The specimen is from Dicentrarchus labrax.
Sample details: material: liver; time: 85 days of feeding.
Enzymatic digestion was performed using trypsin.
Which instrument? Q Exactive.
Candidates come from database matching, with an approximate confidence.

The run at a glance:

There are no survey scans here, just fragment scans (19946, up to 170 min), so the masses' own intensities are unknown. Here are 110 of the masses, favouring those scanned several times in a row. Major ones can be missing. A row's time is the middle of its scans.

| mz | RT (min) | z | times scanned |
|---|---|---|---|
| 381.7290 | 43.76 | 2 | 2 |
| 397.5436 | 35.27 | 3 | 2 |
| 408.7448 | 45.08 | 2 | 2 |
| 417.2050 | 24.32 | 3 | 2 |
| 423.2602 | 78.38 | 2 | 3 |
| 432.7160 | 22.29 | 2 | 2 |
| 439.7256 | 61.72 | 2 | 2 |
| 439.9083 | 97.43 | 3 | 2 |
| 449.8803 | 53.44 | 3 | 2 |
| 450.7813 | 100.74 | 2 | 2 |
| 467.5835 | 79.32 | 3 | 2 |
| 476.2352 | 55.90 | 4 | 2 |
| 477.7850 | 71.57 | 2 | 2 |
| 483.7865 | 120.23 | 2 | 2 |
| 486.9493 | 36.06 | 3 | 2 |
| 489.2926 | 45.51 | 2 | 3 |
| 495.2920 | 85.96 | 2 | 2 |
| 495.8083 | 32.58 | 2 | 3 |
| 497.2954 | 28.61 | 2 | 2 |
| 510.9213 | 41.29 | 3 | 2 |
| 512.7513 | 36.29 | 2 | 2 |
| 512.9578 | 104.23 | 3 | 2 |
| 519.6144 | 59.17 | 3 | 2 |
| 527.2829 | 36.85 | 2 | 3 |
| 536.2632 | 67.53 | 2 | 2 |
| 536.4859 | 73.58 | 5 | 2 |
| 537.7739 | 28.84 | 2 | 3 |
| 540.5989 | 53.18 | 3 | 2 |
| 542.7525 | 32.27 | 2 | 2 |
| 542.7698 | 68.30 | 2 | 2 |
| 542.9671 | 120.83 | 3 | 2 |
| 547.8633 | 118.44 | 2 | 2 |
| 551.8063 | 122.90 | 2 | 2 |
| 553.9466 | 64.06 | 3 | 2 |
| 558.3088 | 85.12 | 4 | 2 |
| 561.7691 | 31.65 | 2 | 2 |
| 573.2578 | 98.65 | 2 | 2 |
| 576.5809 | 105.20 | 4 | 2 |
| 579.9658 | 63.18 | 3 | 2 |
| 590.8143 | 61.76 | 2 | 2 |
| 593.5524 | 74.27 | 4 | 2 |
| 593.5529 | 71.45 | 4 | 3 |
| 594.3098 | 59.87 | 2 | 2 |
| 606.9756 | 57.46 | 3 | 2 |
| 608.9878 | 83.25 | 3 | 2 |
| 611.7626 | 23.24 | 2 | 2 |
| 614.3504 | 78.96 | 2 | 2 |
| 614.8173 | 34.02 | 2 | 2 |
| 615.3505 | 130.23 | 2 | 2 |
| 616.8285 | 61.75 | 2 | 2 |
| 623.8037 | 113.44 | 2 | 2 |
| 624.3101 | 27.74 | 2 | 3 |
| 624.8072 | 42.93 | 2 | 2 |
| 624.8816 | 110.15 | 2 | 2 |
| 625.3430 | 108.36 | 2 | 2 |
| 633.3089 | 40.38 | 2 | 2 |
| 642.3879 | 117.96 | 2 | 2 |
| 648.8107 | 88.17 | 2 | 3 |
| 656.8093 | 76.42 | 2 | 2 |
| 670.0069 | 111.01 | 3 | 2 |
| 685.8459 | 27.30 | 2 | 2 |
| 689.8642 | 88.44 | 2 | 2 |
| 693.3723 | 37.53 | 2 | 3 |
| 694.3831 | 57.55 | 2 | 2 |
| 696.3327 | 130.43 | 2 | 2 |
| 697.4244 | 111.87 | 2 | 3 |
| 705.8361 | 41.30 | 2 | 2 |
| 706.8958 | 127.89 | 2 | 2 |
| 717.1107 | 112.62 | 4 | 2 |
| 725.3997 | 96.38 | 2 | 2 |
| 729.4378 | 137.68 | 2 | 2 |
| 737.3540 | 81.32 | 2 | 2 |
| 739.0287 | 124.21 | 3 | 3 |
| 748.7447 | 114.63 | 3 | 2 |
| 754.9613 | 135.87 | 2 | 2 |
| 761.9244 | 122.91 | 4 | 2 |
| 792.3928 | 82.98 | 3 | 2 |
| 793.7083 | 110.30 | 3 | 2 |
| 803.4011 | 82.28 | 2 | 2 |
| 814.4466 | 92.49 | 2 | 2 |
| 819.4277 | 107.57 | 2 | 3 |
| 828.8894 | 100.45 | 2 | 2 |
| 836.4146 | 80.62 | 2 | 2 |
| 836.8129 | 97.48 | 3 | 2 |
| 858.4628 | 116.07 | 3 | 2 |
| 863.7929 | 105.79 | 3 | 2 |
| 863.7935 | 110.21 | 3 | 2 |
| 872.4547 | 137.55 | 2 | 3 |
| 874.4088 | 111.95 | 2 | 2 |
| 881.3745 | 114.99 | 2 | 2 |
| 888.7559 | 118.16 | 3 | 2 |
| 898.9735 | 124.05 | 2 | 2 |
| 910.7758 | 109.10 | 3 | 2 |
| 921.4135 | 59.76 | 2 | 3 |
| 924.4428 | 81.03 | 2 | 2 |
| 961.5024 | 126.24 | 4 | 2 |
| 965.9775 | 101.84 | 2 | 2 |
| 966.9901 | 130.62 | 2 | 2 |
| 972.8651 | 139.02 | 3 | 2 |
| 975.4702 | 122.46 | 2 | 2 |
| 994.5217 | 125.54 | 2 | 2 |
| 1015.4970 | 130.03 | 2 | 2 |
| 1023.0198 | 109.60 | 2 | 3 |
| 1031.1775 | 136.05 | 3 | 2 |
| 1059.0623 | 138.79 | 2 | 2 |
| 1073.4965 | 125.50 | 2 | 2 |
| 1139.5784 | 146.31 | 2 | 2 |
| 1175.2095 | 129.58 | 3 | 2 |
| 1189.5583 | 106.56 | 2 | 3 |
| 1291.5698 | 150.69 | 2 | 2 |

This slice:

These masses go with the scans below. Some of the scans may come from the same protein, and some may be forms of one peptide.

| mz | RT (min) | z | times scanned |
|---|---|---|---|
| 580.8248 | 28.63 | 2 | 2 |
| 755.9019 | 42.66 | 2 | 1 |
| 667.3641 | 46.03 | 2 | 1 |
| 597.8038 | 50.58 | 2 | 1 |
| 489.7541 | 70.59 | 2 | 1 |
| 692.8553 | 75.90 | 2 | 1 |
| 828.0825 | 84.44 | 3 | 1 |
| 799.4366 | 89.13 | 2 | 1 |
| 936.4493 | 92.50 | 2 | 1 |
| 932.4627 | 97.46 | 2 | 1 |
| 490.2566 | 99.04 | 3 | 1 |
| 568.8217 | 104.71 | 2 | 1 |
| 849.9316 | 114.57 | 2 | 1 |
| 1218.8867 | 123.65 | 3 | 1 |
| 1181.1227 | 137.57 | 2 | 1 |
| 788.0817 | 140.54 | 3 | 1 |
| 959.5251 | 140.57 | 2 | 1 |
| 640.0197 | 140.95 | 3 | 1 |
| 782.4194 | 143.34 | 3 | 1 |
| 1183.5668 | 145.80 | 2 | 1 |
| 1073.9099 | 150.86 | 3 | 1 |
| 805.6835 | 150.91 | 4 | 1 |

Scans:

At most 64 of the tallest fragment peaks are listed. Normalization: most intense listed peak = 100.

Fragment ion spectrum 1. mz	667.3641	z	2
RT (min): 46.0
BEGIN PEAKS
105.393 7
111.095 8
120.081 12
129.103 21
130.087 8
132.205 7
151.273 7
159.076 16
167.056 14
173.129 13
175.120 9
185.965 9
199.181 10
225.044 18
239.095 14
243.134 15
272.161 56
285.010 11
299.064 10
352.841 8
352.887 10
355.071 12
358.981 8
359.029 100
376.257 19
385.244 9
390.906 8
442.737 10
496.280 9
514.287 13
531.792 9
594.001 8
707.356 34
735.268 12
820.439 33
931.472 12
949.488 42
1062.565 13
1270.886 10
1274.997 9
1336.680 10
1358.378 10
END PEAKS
Marked peaks:
mz,ion
376.26,y3 +KTK
707.36,y6 +SED
820.44,y7 +I
949.49,y8 +E
1062.57,y9 +L
531.79,y9^2+
159.08,b2 +TG
272.16,b3 +L
385.24,b4 +L
514.29,b5 +E
129.10,y1-H2O
130.09,y1-NH3
931.47,y8-H2O
496.28,b5-H2O
243.13,internal LE
Candidate: TGLLEISEDKTK, very high, 99%
Source protein: Small RNA binding exonuclease protection factor La (ssb, A0A8C4IQ95)

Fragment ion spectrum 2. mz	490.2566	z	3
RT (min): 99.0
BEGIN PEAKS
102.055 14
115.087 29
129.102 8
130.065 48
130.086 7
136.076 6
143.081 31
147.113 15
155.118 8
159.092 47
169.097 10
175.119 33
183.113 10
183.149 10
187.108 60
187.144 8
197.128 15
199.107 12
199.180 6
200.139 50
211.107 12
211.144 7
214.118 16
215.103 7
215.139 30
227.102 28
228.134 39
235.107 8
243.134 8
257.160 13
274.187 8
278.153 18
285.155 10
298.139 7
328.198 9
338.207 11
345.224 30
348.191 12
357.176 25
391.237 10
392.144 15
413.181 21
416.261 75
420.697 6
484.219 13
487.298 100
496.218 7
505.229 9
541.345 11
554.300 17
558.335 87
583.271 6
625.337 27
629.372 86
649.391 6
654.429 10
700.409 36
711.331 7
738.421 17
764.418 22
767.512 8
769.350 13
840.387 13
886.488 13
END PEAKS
Marked peaks:
mz,ion
175.12,y1 +R
274.19,y2 +V
345.22,y3 +A
416.26,y4 +A
487.30,y5 +A
558.34,y6 +A
629.37,y7 +A
700.41,y8 +A
886.49,y9 +W
228.13,b2 +NL
357.18,b3 +E
583.27,b5 +PE
769.35,b6 +W
840.39,b7 +A
257.16,y2-NH3
328.20,y3-NH3
211.11,b2-NH3
200.14,a2
115.09,internal AA-CO
143.08,internal AA
199.11,internal EP-CO
214.12,internal AAA
227.10,internal EP
285.16,internal AAAA
413.18,internal PEW
484.22,internal PEWA
102.06,immonium E
159.09,immonium W
Candidate: NLEPEWAAAAAAVR, very high, 99%
Source protein: Protein disulfide-isomerase A6 (pdia6, A0A8P4GEN7)
Another precursor seems to contribute: ELLAYIMK (2+), giving y1 147.11, b2 243.13, y2 278.15, y3 391.24, y4 554.30, y5 625.34, y6 738.42

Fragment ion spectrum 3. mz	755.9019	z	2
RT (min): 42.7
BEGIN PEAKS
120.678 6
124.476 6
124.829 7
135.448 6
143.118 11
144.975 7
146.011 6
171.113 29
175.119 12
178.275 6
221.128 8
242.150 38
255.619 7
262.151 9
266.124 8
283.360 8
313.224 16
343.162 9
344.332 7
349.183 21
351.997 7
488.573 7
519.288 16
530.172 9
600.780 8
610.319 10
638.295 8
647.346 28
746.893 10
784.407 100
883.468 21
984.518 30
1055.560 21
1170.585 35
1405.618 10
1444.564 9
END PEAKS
Marked peaks:
mz,ion
175.12,y1 +R
262.15,y2 +S
349.18,y3 +S
519.29,y5 +AV
647.35,y6 +Q
784.41,y7 +H
883.47,y8 +V
984.52,y9 +T
1055.56,y10 +A
1170.59,y11 +D
171.11,b2 +LG
242.15,b3 +A
610.32,b7-H2O
143.12,a2
746.89,prec-H2O^2+
266.12,internal HQ
343.16,internal GAVD
Candidate: LGAVDATVHQAVSSR, very high, 99%
Source protein: Protein disulfide-isomerase A6 (pdia6, A0A8P4GEN7)

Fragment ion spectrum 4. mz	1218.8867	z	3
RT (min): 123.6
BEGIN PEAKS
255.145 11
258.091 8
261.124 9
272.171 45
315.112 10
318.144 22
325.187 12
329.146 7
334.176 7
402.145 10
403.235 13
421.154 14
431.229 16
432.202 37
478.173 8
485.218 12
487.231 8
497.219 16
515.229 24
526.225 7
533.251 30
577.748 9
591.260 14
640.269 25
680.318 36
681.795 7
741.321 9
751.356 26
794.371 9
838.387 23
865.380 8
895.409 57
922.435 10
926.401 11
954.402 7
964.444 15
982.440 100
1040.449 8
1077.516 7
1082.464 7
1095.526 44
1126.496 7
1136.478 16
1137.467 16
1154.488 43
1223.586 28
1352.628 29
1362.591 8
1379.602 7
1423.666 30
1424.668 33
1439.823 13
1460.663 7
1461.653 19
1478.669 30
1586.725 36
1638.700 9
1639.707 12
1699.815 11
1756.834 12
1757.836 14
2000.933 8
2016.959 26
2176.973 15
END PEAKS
Marked peaks: no assignments
Candidate: no confident match

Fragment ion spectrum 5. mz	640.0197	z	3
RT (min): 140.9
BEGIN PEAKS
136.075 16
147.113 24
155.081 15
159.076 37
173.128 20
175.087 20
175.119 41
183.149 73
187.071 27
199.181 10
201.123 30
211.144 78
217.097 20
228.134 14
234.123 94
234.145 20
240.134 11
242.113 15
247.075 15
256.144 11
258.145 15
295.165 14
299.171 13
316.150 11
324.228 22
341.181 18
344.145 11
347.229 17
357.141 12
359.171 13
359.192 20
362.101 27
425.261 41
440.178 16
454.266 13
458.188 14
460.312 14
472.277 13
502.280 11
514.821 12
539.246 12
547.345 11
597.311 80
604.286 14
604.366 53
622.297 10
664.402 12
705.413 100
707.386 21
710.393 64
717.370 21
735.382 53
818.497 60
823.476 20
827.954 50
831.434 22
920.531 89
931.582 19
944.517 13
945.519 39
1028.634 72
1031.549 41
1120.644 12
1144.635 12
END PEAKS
Marked peaks:
mz,ion
147.11,y1 +K
234.15,y2 +S
347.23,y3 +I
460.31,y4 +I
547.35,y5 +S
604.37,y6 +G
705.41,y7 +T
818.50,y8 +I
931.58,y9 +L
1028.63,y10 +P
514.82,y10^2+
187.07,b2 +DA
357.14,b4-H2O
458.19,b5-H2O
159.08,a2
240.13,internal GSI-H2O
258.15,internal GSI
316.15,internal TVD
324.23,internal LPL
359.19,internal ITGS
Candidate: DATSTVDSLPLITGSIISK, very high, 99%
Source protein: Thymidine phosphorylase (A0A8P4GJB3)

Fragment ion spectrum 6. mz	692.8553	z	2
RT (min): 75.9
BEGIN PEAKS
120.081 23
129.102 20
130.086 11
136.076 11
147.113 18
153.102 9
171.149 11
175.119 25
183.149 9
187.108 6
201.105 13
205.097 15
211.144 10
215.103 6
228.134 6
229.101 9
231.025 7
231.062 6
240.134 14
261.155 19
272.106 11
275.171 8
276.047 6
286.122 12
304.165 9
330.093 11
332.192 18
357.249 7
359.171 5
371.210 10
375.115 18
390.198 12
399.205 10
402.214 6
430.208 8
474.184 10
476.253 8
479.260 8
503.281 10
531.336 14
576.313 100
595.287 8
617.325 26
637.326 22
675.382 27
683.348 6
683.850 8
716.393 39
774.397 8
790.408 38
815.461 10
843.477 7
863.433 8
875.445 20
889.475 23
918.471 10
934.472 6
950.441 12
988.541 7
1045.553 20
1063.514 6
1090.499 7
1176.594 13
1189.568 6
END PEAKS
Marked peaks:
mz,ion
175.12,y1 +R
531.34,y4 +SLR
476.25,y8^2+
205.10,b2 +FG
304.17,b3 +V
863.43,y7-NH3
934.47,y8-NH3
1063.51,y9-NH3
683.35,prec-H2O^2+
120.08,immonium F
683.85,prec-H2O^2+ isotope
Candidate: FGVEAFSDSLRR with an M+1 precursor, high, 85%
Source protein: Retinol dehydrogenase 1 (rdh1, A0A8C4IL34)

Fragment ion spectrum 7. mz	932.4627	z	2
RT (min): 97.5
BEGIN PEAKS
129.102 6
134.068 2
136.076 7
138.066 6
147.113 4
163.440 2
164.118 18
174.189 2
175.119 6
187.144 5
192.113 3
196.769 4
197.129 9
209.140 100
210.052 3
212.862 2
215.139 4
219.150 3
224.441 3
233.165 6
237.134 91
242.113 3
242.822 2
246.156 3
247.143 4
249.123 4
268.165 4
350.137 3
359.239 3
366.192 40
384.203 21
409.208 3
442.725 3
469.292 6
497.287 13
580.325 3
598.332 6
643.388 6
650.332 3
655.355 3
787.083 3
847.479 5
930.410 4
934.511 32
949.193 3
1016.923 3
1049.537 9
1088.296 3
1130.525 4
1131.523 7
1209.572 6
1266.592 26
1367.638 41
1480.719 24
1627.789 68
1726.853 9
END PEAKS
Marked peaks:
mz,ion
175.12,y1 +R
246.16,y2 +A
359.24,y3 +L
643.39,y6 +GNL
847.48,y8 +GF
934.51,y9 +S
1049.54,y10 +D
1209.57,y11 +C(cam)
1266.59,y12 +G
1367.64,y13 +T
1480.72,y14 +I
1627.79,y15 +F
1726.85,y16 +V
237.13,b2 +HV
384.20,b3 +F
497.29,b4 +I
598.33,b5 +T
655.36,b6 +G
930.41,b8 +C(cam)D
366.19,b3-H2O
580.33,b5-H2O
209.14,a2
469.29,a4
187.14,internal IT-CO
197.13,internal IT-H2O
215.14,internal IT
219.15,internal VF-CO
247.14,internal VF
Candidate: HVFITGC(cam)DSGFGNLLAR, very high, 99%
Source protein: Retinol dehydrogenase 1 (rdh1, A0A8C4IL34)

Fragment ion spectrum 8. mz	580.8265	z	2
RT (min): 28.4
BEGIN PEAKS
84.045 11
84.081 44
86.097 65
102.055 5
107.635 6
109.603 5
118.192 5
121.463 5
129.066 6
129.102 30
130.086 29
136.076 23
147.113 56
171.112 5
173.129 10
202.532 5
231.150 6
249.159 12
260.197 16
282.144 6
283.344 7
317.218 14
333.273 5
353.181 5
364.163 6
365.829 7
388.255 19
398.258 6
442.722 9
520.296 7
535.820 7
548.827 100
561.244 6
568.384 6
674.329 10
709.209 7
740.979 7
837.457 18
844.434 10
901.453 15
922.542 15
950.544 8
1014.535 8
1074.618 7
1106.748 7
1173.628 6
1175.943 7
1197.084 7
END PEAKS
Marked peaks:
mz,ion
147.11,y1 +K
260.20,y2 +L
317.22,y3 +G
388.26,y4 +A
561.24,b4
674.33,b5 +L
844.43,b7 +VA
901.45,b8 +G
1014.54,b9 +L
129.10,y1-H2O
130.09,y1-NH3
837.46,b8-CH4SO
442.72,b8-NH3^2+
950.54,b9-CH4SO
548.83,prec-CH4SO^2+
84.05,immonium E-H2O
84.08,immonium K-NH3
86.10,immonium L/I
102.06,immonium E
Candidate: M(ox)REQLVAGLK, very high, 99%
Source protein: Aspartate aminotransferase (LOC127351628, A0A8C4EX55)

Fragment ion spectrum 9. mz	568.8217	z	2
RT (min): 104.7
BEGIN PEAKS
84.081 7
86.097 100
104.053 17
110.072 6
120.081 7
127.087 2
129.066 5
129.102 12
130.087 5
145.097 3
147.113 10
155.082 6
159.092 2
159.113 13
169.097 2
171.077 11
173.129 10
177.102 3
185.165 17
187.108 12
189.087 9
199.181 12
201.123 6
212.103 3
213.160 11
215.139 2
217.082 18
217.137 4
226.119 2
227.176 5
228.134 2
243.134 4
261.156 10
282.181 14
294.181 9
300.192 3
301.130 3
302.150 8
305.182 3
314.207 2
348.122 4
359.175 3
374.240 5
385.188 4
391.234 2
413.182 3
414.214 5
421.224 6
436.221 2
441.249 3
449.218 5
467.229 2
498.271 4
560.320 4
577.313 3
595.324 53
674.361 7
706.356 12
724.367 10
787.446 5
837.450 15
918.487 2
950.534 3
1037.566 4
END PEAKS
Marked peaks:
mz,ion
147.11,y1 +K
294.18,y2 +F
441.25,y3 +F
498.27,y4 +G
595.32,y5 +P
724.37,y6 +E
837.45,y7 +I
950.53,y8 +I
1037.57,y9 +S
187.11,b2 +VS
300.19,b3 +I
129.10,y1-H2O
130.09,y1-NH3
706.36,y6-H2O
169.10,b2-H2O
282.18,b3-H2O
159.11,a2
127.09,internal PG-CO
155.08,internal PG
173.13,internal SI-CO
199.18,internal II-CO
201.12,internal SI
215.14,internal IE-CO
227.18,internal II
243.13,internal IE
302.15,internal PGF
314.21,internal SII
449.22,internal PGFF
84.08,immonium K-NH3
86.10,immonium L/I
120.08,immonium F
Candidate: VSIIEPGFFK, very high, 99%
Source protein: Retinol dehydrogenase 1 (rdh1, A0A8C4IL34)
Another precursor seems to contribute: TDMLNWLNK (2+), giving b2 217.08, y2 261.16, b3 348.12, y3 374.24, y4 560.32, y5 674.36, y6 787.45, y7 918.49

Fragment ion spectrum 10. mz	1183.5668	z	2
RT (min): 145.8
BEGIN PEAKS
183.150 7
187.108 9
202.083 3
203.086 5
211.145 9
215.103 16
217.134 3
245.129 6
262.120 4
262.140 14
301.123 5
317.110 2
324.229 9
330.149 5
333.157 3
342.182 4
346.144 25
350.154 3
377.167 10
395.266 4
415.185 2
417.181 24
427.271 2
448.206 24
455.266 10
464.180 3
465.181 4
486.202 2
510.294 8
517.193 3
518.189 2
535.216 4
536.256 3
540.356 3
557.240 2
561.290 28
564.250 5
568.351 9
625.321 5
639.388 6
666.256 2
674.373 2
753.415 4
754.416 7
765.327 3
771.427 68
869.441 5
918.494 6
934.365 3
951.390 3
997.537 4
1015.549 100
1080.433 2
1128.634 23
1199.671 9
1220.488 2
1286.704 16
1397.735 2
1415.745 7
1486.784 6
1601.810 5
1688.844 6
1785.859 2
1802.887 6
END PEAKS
Marked peaks:
mz,ion
262.14,y2 +DK
377.17,y3 +D
448.21,y4 +A
561.29,y5 +I
674.37,y6 +I
771.43,y7 +P
918.49,y8 +F
1015.55,y9 +P
1128.63,y10 +L
1199.67,y11 +A
1286.70,y12 +S
1415.75,y13 +E
1486.78,y14 +A
1601.81,y15 +D
1688.84,y16 +S
1802.89,y17 +N
215.10,b2 +DV
346.14,b3 +M
417.18,b4 +A
564.25,b5 +F
765.33,b7 +NS
951.39,b9 +DA
1080.43,b10 +E
753.42,y7-H2O
997.54,y9-H2O
1397.74,y13-H2O
1785.86,y17-NH3
934.37,b9-NH3
1220.49,b12-H2O
187.11,a2
536.26,a5
183.15,internal LP-CO
202.08,internal NS
203.09,internal MA
211.15,internal LP
217.13,internal PF-CO
245.13,internal PF
262.12,internal FN
317.11,internal NSD
324.23,internal PII
333.16,internal AFN
342.18,internal PFP
350.15,internal MAF
395.27,internal PIIA
415.19,internal IADD
455.27,internal LPFP
464.18,internal FNSD
510.29,internal PIIAD
568.35,internal PFPII
625.32,internal PIIADD
639.39,internal PFPIIA
Candidate: DVMAFNSDAESALPFPIIADDK, very high, 99%
Source protein: Peroxiredoxin-6 (prdx6, A0A8P4KPD6)

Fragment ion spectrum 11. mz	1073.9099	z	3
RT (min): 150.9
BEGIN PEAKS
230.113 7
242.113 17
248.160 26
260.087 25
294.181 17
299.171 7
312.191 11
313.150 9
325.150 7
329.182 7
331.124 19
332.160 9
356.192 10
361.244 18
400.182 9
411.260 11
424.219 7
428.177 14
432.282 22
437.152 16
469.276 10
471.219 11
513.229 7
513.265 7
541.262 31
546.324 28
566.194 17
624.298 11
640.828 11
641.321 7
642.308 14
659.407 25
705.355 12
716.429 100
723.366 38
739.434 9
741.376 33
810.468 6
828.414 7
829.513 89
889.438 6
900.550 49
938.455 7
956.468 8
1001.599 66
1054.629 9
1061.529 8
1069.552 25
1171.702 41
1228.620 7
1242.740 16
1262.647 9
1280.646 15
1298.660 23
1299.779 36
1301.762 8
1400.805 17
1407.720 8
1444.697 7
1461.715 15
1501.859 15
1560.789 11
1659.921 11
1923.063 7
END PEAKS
Marked peaks:
mz,ion
248.16,y2 +TK
361.24,y3 +L
432.28,y4 +A
546.32,y5 +N
659.41,y6 +L
716.43,y7 +G
829.51,y8 +L
900.55,y9 +A
1001.60,y10 +T
1171.70,y12 +VA
1242.74,y13 +A
1400.81,y15 +TG
1501.86,y16 +T
1659.92,y18 +SA
260.09,b3 +SGD
331.12,b4 +A
428.18,b5 +P
541.26,b6 +I
642.31,b7 +T
741.38,b8 +V
828.41,b9 +S
956.47,b10 +Q
1069.55,b11 +L
1298.66,b14 +GTA
1461.72,b15 +Y
1560.79,b16 +V
1054.63,y11-H2O
624.30,b7-H2O
723.37,b8-H2O
938.46,b10-H2O
1280.65,b14-H2O
1444.70,b15-NH3
400.18,a5
513.27,a6
230.11,internal GTA
294.18,internal PIT-H2O
299.17,internal QLG
312.19,internal PIT
329.18,internal SQL
356.19,internal GLNA
411.26,internal PITV
Candidate: SGDAPITVSQLGTAYVSATTGAVATALGLNALTK, very high, 99%
Source protein: Sidoreflexin (sfxn1, A0A8C4H7X4)

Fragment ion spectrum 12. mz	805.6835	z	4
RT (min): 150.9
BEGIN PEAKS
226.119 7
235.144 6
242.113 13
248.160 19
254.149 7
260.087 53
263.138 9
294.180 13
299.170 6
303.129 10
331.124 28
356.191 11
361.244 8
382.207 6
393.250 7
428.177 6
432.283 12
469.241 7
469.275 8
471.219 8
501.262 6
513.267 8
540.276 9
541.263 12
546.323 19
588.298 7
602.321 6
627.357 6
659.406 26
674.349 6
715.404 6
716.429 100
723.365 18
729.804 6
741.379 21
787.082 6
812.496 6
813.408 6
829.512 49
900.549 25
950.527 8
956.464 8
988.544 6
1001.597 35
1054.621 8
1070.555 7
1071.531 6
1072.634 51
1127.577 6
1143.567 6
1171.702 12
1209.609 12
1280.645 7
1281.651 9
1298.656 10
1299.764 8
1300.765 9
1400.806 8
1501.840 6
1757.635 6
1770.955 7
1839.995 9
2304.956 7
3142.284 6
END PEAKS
Same neutral mass as scan 11, at another charge and at about the same time. Recurring here: that scan's y5, y6, y7, y8, y9, y10, y12 and y15.
Marked peaks:
mz,ion
248.16,y2 +TK
361.24,y3 +L
432.28,y4 +A
546.32,y5 +N
659.41,y6 +L
716.43,y7 +G
829.51,y8 +L
900.55,y9 +A
1001.60,y10 +T
1072.63,y11 +A
1171.70,y12 +V
1299.76,y14 +GA
1400.81,y15 +T
260.09,b3 +SGD
331.12,b4 +A
428.18,b5 +P
541.26,b6 +I
741.38,b8 +TV
956.46,b10 +SQ
1298.66,b14
1054.62,y11-H2O
988.54,y21-NH3^2+
723.37,b8-H2O
1209.61,b13-H2O
1280.65,b14-H2O
303.13,a4
513.27,a6
235.14,internal YV-CO
263.14,internal YV
299.17,internal QLG
356.19,internal GLNA
1281.65,b14-H2O isotope
1300.77,y14 isotope
Candidate: SGDAPITVSQLGTAYVSATTGAVATALGLNALTK, very high, 99%
Source protein: Sidoreflexin (sfxn1, A0A8C4H7X4)

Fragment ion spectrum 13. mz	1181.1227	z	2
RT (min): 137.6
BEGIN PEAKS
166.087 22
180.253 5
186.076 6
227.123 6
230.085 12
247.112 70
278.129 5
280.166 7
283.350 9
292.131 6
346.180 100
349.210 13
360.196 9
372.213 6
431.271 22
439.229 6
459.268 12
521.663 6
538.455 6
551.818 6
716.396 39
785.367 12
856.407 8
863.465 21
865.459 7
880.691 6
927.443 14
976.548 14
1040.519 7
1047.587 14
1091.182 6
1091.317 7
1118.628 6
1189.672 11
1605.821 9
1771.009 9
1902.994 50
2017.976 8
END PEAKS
Marked peaks:
mz,ion
349.21,y3 +TTK
716.40,y7
863.47,y8 +F
976.55,y9 +L
1047.59,y10 +A
1118.63,y11 +A
1189.67,y12 +A
1605.82,y16
1902.99,y19 +PSL
247.11,b2 +VM(ox)
346.18,b3 +V
459.27,b4 +I
431.27,a4
360.20,internal M(ox)VI
Candidate: VM(ox)VIPSLSEAEAAALFPNGVTTK, very high, 99%
Source protein: Peroxiredoxin-6 (prdx6, A0A8P4KPD6)

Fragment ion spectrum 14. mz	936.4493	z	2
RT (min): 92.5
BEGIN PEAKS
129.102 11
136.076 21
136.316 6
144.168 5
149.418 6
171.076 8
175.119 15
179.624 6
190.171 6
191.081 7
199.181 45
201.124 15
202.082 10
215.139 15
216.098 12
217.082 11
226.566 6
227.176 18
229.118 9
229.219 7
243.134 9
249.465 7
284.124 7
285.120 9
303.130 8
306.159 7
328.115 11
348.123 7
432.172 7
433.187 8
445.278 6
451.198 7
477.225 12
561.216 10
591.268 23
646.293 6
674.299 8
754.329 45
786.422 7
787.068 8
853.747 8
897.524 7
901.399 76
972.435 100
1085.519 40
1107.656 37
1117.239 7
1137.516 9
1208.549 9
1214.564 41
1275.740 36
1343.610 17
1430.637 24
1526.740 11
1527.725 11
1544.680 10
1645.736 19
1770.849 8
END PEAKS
Marked peaks:
mz,ion
175.12,y1 +R
306.16,y2 +M
477.23,y4 +GN
591.27,y5 +N
754.33,y6 +Y
901.40,y7 +F
972.44,y8 +A
1085.52,y9 +I
1214.56,y10 +E
1343.61,y11 +E
1430.64,y12 +S
1544.68,y13 +N
1645.74,y14 +T
227.18,b2 +LI
199.18,a2
202.08,internal NS
215.14,internal IT
216.10,internal TN
217.08,internal SE
243.13,internal EI
285.12,internal TNS-H2O
303.13,internal TNS
432.17,internal TNSE
136.08,immonium Y
Candidate: LITNSEEIAFYNGNMR, very high, 99%
Source protein: ATP-binding cassette sub-family D member 3 (abcd3a, A0A8C4HLA8)

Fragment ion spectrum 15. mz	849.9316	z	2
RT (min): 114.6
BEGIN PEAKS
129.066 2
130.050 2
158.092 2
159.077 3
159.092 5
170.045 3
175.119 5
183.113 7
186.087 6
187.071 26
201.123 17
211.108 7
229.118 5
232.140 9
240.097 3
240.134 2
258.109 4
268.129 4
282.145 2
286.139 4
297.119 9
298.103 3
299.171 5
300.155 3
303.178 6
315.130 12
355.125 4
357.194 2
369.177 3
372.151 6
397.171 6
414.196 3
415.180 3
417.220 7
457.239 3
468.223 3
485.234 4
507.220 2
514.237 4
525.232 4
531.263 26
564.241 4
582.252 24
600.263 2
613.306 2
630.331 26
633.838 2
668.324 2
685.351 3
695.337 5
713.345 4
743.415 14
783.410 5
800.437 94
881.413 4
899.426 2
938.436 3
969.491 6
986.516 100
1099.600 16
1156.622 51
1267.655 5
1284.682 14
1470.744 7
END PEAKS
Marked peaks:
mz,ion
175.12,y1 +R
232.14,y2 +G
303.18,y3 +A
417.22,y4 +N
531.26,y5 +N
630.33,y6 +V
743.42,y7 +L
800.44,y8 +G
986.52,y9 +W
1099.60,y10 +L
1156.62,y11 +G
1284.68,y12 +Q
1470.74,y14 +GE
229.12,b2 +EV
286.14,b3 +G
415.18,b4 +E
600.26,b6 +QG
713.35,b7 +L
899.43,b8 +W
158.09,y1-NH3
514.24,y5-NH3
613.31,y6-NH3
783.41,y8-NH3
969.49,y9-NH3
1267.66,y12-NH3
211.11,b2-H2O
268.13,b3-H2O
397.17,b4-H2O
525.23,b5-H2O
582.25,b6-H2O
695.34,b7-H2O
881.41,b8-H2O
938.44,b9-H2O
201.12,a2
685.35,a7
129.07,internal AG
159.08,internal GE-CO
186.09,internal QG
187.07,internal GE
240.10,internal EQ-H2O
258.11,internal EQ
297.12,internal GEQ-H2O
299.17,internal QGL
315.13,internal GEQ
357.19,internal GLW
372.15,internal GEQG
414.20,internal VGEQ
159.09,immonium W
Candidate: EVGEQGLWGLVNNAGR, very high, 99%
Source protein: Retinol dehydrogenase 1 (rdh1, A0A8C4IL34)

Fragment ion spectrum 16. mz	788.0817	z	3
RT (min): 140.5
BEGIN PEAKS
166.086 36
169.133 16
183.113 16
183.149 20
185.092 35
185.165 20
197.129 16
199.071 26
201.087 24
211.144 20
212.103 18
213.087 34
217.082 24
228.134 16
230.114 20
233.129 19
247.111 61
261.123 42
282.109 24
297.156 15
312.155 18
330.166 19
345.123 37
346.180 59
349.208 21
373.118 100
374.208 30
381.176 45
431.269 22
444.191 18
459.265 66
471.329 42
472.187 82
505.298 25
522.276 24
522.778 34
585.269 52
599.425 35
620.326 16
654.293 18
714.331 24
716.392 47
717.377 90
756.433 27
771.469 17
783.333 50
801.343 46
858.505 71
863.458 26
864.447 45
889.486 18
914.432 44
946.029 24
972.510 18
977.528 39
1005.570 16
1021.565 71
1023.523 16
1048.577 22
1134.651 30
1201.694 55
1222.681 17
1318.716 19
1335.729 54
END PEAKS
Against scan 13, the neutral mass is about 0.99 Da heavier. The peaks in common include scan 13's b2, b3, b4 and y3. Moved by the same mass: that scan's y7 to 717.38, y8 to 864.45, y9 to 977.53, y10 to 1048.58.
Marked peaks:
mz,ion
349.21,y3 +TTK
505.30,y5 +GV
620.33,y6 +N(deam)
717.38,y7 +P
864.45,y8 +F
977.53,y9 +L
1048.58,y10 +A
247.11,b2 +VM(ox)
346.18,b3 +V
459.27,b4 +I
756.43,b7 +PSL
972.51,b9 +SE
183.11,b2-CH4SO
431.27,a4
312.16,internal LSE-H2O
330.17,internal LSE
Candidate: VM(ox)VIPSLSEAEAAALFPN(deam)GVTTK, very high, 98%
Source protein: Peroxiredoxin-6 (prdx6, A0A8P4KPD6)

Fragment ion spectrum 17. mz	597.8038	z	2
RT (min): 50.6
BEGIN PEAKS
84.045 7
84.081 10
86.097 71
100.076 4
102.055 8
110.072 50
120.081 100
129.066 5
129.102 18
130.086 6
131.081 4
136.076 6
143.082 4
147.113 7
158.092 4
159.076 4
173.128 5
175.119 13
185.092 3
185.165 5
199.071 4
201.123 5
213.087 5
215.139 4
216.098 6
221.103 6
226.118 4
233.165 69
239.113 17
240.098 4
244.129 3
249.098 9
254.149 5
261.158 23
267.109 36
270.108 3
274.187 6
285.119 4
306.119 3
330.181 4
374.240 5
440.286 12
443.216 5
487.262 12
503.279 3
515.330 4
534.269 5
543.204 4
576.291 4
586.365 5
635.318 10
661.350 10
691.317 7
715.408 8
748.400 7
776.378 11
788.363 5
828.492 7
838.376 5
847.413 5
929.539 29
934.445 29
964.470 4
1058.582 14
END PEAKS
Marked peaks:
mz,ion
147.11,y1 +K
374.24,y3 +LN
503.28,y4 +E
661.35,y6 +GT
776.38,y7 +D
847.41,y8 +A
261.16,b2 +FL
934.45,b9
129.10,y1-H2O
130.09,y1-NH3
244.13,y2-NH3
330.18,b3-H2O
233.17,a2
131.08,internal SA-CO
159.08,internal SA
173.13,internal LS-CO
201.12,internal LS
84.05,immonium E-H2O
84.08,immonium K-NH3
86.10,immonium L/I
102.06,immonium E
120.08,immonium F
Candidate: FLSADGTELNK, very high, 99%
Source protein: Cytochrome P450 1A1 (cyp1a1, P79716)
Another precursor seems to contribute: ETSELTMEVR (2+), giving y1 175.12, y2 274.19, y4 534.27, y5 635.32, y6 748.40, y8 964.47

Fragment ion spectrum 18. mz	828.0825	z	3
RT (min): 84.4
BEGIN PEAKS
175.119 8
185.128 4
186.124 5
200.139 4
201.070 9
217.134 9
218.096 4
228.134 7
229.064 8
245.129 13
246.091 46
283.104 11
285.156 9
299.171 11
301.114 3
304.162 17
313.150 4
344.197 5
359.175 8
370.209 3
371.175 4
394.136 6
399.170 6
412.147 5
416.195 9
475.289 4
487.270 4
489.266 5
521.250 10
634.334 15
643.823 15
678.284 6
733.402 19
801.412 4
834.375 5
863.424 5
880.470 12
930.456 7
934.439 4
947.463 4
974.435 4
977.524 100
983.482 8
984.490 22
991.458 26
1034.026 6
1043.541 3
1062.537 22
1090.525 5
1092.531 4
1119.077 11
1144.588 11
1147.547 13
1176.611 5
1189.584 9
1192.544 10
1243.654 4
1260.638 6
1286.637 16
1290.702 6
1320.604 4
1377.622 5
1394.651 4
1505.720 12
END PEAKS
Marked peaks:
mz,ion
175.12,y1 +R
521.25,y4 +SC(cam)V
634.33,y5 +L
733.40,y6 +V
880.47,y7 +F
977.52,y8 +P
489.27,y8^2+
1290.70,y11 +QGK
984.49,y17^2+
1034.03,y18^2+ +V
1062.54,y19^2+ +G
1119.08,y20^2+ +L
246.09,b2 +MN
359.18,b3 +L
416.20,b4 +G
1192.54,b11
1320.60,b12 +Q
1377.62,b13 +G
1505.72,b14 +K
947.46,y16-NH3^2+
229.06,b2-NH3
399.17,b4-NH3
218.10,a2
186.12,internal GK
200.14,internal NL-CO
217.13,internal PF-CO
228.13,internal NL
245.13,internal PF
285.16,internal NLG
301.11,internal DQG
344.20,internal PFV
Candidate: MNLGVGAYRDDQGKPFVLSC(cam)VR, very high, 99%
Source protein: Aspartate aminotransferase (LOC127351628, A0A8C4EX55)

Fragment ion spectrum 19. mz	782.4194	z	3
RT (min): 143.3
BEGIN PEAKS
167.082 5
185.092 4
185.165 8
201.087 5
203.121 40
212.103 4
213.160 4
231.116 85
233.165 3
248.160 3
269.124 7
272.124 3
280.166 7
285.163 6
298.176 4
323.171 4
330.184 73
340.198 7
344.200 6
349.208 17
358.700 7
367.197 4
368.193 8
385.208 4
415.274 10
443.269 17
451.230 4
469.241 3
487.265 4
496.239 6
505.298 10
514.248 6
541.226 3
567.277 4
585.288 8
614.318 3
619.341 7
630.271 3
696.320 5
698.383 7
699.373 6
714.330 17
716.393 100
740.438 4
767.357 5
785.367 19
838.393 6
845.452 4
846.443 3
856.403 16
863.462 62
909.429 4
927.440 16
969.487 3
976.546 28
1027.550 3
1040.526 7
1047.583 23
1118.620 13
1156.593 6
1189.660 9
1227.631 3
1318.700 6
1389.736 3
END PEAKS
Compared with scan 13, the neutral mass is about 15.99 Da lighter. Recurring here: that scan's y3, y7, y8, y9, y10, y11 and y12. Shifted by that mass: that scan's b2 to 231.12, b3 to 330.18, b4 to 443.27.
Marked peaks:
mz,ion
248.16,y2 +TK
349.21,y3 +T
505.30,y5 +GV
619.34,y6 +N
716.39,y7 +P
358.70,y7^2+
863.46,y8 +F
976.55,y9 +L
1047.58,y10 +A
1118.62,y11 +A
1189.66,y12 +A
1318.70,y13 +E
1389.74,y14 +A
231.12,b2 +VM
330.18,b3 +V
443.27,b4 +I
740.44,b7 +PSL
1027.55,b10 +SEA
1156.59,b11 +E
1227.63,b12 +A
698.38,y7-H2O
699.37,y7-NH3
845.45,y8-H2O
846.44,y8-NH3
203.12,a2
415.27,a4
167.08,internal PS-H2O
185.09,internal PS
185.17,internal VI-CO
201.09,internal EA
212.10,internal PN
213.16,internal VI
269.12,internal PNG
272.12,internal AEA
280.17,internal IPS-H2O
298.18,internal IPS
344.20,internal MVI
368.19,internal PNGV
385.21,internal PSLS
469.24,internal PNGVT
514.25,internal PSLSE
585.29,internal PSLSEA
Candidate: VMVIPSLSEAEAAALFPNGVTTK, very high, 99%
Source protein: Peroxiredoxin-6 (prdx6, A0A8P4KPD6)

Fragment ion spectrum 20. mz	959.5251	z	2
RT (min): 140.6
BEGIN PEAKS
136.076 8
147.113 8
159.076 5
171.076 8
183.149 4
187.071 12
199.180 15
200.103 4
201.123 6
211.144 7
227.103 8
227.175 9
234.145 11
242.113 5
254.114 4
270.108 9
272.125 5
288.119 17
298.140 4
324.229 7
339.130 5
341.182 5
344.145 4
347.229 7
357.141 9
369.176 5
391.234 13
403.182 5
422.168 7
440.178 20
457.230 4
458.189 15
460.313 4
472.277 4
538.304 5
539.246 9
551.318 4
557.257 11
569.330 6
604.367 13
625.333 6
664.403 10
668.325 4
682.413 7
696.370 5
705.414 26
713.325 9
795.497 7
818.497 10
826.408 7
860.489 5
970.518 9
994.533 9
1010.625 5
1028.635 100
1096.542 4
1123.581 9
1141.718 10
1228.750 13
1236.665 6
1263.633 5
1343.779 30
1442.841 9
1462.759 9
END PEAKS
The same neutral mass as scan 5, in a different charge state and at about the same time. Shared peaks include scan 5's y1, y2, y3, y4, y6, y7, y8 and y10.
Marked peaks:
mz,ion
147.11,y1 +K
234.15,y2 +S
347.23,y3 +I
460.31,y4 +I
604.37,y6 +GS
705.41,y7 +T
818.50,y8 +I
1028.64,y10 +PL
1141.72,y11 +L
1228.75,y12 +S
1343.78,y13 +D
1442.84,y14 +V
187.07,b2 +DA
288.12,b3 +T
1010.63,y10-H2O
270.11,b3-H2O
357.14,b4-H2O
458.19,b5-H2O
557.26,b6-H2O
159.08,a2
183.15,internal LP-CO
199.18,internal LI-CO
201.12,internal TV
211.14,internal LP
227.18,internal LI
324.23,internal LPL
403.18,internal STVD
569.33,internal PLITGS
Candidate: DATSTVDSLPLITGSIISK, very high, 99%
Source protein: Thymidine phosphorylase (A0A8P4GJB3)

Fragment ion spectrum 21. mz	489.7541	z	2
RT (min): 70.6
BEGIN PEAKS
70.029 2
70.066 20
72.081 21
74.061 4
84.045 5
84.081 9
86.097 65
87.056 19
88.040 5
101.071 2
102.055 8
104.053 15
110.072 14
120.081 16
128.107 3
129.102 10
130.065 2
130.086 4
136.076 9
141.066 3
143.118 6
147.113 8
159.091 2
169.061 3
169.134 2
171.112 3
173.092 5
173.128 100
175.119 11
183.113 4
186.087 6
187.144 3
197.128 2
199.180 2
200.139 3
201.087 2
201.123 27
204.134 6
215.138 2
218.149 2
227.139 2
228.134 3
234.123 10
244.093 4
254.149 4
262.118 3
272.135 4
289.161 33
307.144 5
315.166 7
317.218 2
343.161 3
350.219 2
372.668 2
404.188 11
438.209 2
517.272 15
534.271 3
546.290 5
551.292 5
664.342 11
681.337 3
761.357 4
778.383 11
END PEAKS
Marked peaks:
mz,ion
175.12,y1 +R
289.16,y2 +N
404.19,y3 +D
517.27,y4 +L
664.34,y5 +F
778.38,y6 +N
201.12,b2 +SL
315.17,b3 +N
272.14,y2-NH3
761.36,y6-NH3
183.11,b2-H2O
173.13,a2
200.14,internal LN-CO
228.13,internal LN
234.12,internal NF-CO
262.12,internal NF
343.16,internal LDN
86.10,immonium L/I
87.06,immonium N
88.04,immonium D
120.08,immonium F
Candidate: SLNFLDNR, very high, 99%
Source protein: N-acetylglucosamine-6-sulfatase (gnsb, A0A8C4DV94)

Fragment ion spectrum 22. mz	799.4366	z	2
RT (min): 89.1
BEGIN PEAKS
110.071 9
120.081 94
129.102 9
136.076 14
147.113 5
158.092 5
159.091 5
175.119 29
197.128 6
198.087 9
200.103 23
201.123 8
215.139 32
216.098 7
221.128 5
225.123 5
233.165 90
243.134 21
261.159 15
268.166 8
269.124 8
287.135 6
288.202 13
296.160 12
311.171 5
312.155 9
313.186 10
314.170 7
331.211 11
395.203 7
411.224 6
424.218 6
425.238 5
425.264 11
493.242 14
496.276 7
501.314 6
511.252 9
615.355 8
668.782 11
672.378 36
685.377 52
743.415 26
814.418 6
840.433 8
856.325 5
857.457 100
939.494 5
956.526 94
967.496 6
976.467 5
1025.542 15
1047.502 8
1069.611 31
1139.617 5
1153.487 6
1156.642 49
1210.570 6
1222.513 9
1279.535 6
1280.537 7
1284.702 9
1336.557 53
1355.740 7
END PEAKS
Marked peaks:
mz,ion
175.12,y1 +R
331.21,y3 +GV
501.31,y5 +GL
615.36,y6 +N
672.38,y7 +G
743.42,y8 +A
857.46,y9 +N
956.53,y10 +V
1069.61,y11 +L
1156.64,y12 +S
1284.70,y13 +Q
1355.74,y14 +A
243.13,b2 +EL
314.17,b3 +A
158.09,y1-NH3
840.43,y9-NH3
939.49,y10-NH3
1139.62,y12-NH3
225.12,b2-H2O
296.16,b3-H2O
424.22,b4-H2O
511.25,b5-H2O
215.14,a2
198.09,internal QS-H2O
200.10,internal AQ
201.12,internal SL
216.10,internal QS
269.12,internal AQS-H2O
287.14,internal AQS
313.19,internal LAQ
Candidate: ELAQSLVNAGNGLGVR, very high, 99%
Source protein: Thymidine phosphorylase (A0A8P4GJB3)

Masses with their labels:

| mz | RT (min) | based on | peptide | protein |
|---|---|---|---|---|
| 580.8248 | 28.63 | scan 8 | M(ox)REQLVAGLK | Aspartate aminotransferase (A0A8C4EX55) |
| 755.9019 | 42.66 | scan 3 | LGAVDATVHQAVSSR | pdia6 |
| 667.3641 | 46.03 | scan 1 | TGLLEISEDKTK | ssb |
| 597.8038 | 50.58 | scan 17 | FLSADGTELNK | cyp1a1 |
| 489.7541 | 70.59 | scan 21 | SLNFLDNR | gnsb |
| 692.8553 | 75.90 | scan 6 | FGVEAFSDSLRR with an M+1 precursor | rdh1 |
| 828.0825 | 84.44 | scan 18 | MNLGVGAYRDDQGKPFVLSC(cam)VR | Aspartate aminotransferase (A0A8C4EX55) |
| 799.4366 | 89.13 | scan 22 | ELAQSLVNAGNGLGVR | Thymidine phosphorylase (A0A8P4GJB3) |
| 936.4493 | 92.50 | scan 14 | LITNSEEIAFYNGNMR | abcd3a |
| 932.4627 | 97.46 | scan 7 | HVFITGC(cam)DSGFGNLLAR | rdh1 |
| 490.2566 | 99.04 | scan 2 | NLEPEWAAAAAAVR | pdia6 |
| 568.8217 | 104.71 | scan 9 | VSIIEPGFFK | rdh1 |
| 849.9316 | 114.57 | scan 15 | EVGEQGLWGLVNNAGR | rdh1 |
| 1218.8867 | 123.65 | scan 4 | unlabelled | - |
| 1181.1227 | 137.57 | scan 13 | VM(ox)VIPSLSEAEAAALFPNGVTTK | prdx6 |
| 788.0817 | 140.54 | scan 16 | VM(ox)VIPSLSEAEAAALFPN(deam)GVTTK | prdx6 |
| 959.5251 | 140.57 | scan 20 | DATSTVDSLPLITGSIISK | Thymidine phosphorylase (A0A8P4GJB3) |
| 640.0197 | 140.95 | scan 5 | DATSTVDSLPLITGSIISK | Thymidine phosphorylase (A0A8P4GJB3) |
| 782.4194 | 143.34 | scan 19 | VMVIPSLSEAEAAALFPNGVTTK | prdx6 |
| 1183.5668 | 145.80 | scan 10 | DVMAFNSDAESALPFPIIADDK | prdx6 |
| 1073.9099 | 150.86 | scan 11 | SGDAPITVSQLGTAYVSATTGAVATALGLNALTK | sfxn1 |
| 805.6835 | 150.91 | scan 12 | SGDAPITVSQLGTAYVSATTGAVATALGLNALTK | sfxn1 |

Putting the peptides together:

- Scans 2 and 3: 2 peptides of Protein disulfide-isomerase A6 (pdia6, A0A8P4GEN7). These scans cover residues 204-217 and 226-240 of its 450 residues.
- Scans 5, 20 and 22: 2 peptides of Thymidine phosphorylase (A0A8P4GJB3). These scans cover residues 170-188 and 217-232 of its 449 residues.
- Scans 6, 7, 9 and 15: 4 peptides of Retinol dehydrogenase 1 (rdh1, A0A8C4IL34). These scans cover residues 81-97, 150-165, 231-242 and 251-260 of its 363 residues.
- Scans 8 and 18: 2 peptides of Aspartate aminotransferase (LOC127351628, A0A8C4EX55). These scans cover residues 59-80 and 353-362 of its 429 residues.
- Scans 10, 13, 16 and 19: 2 peptides of Peroxiredoxin-6 (prdx6, A0A8P4KPD6). These scans cover residues 84-105 and 185-207 of its 221 residues.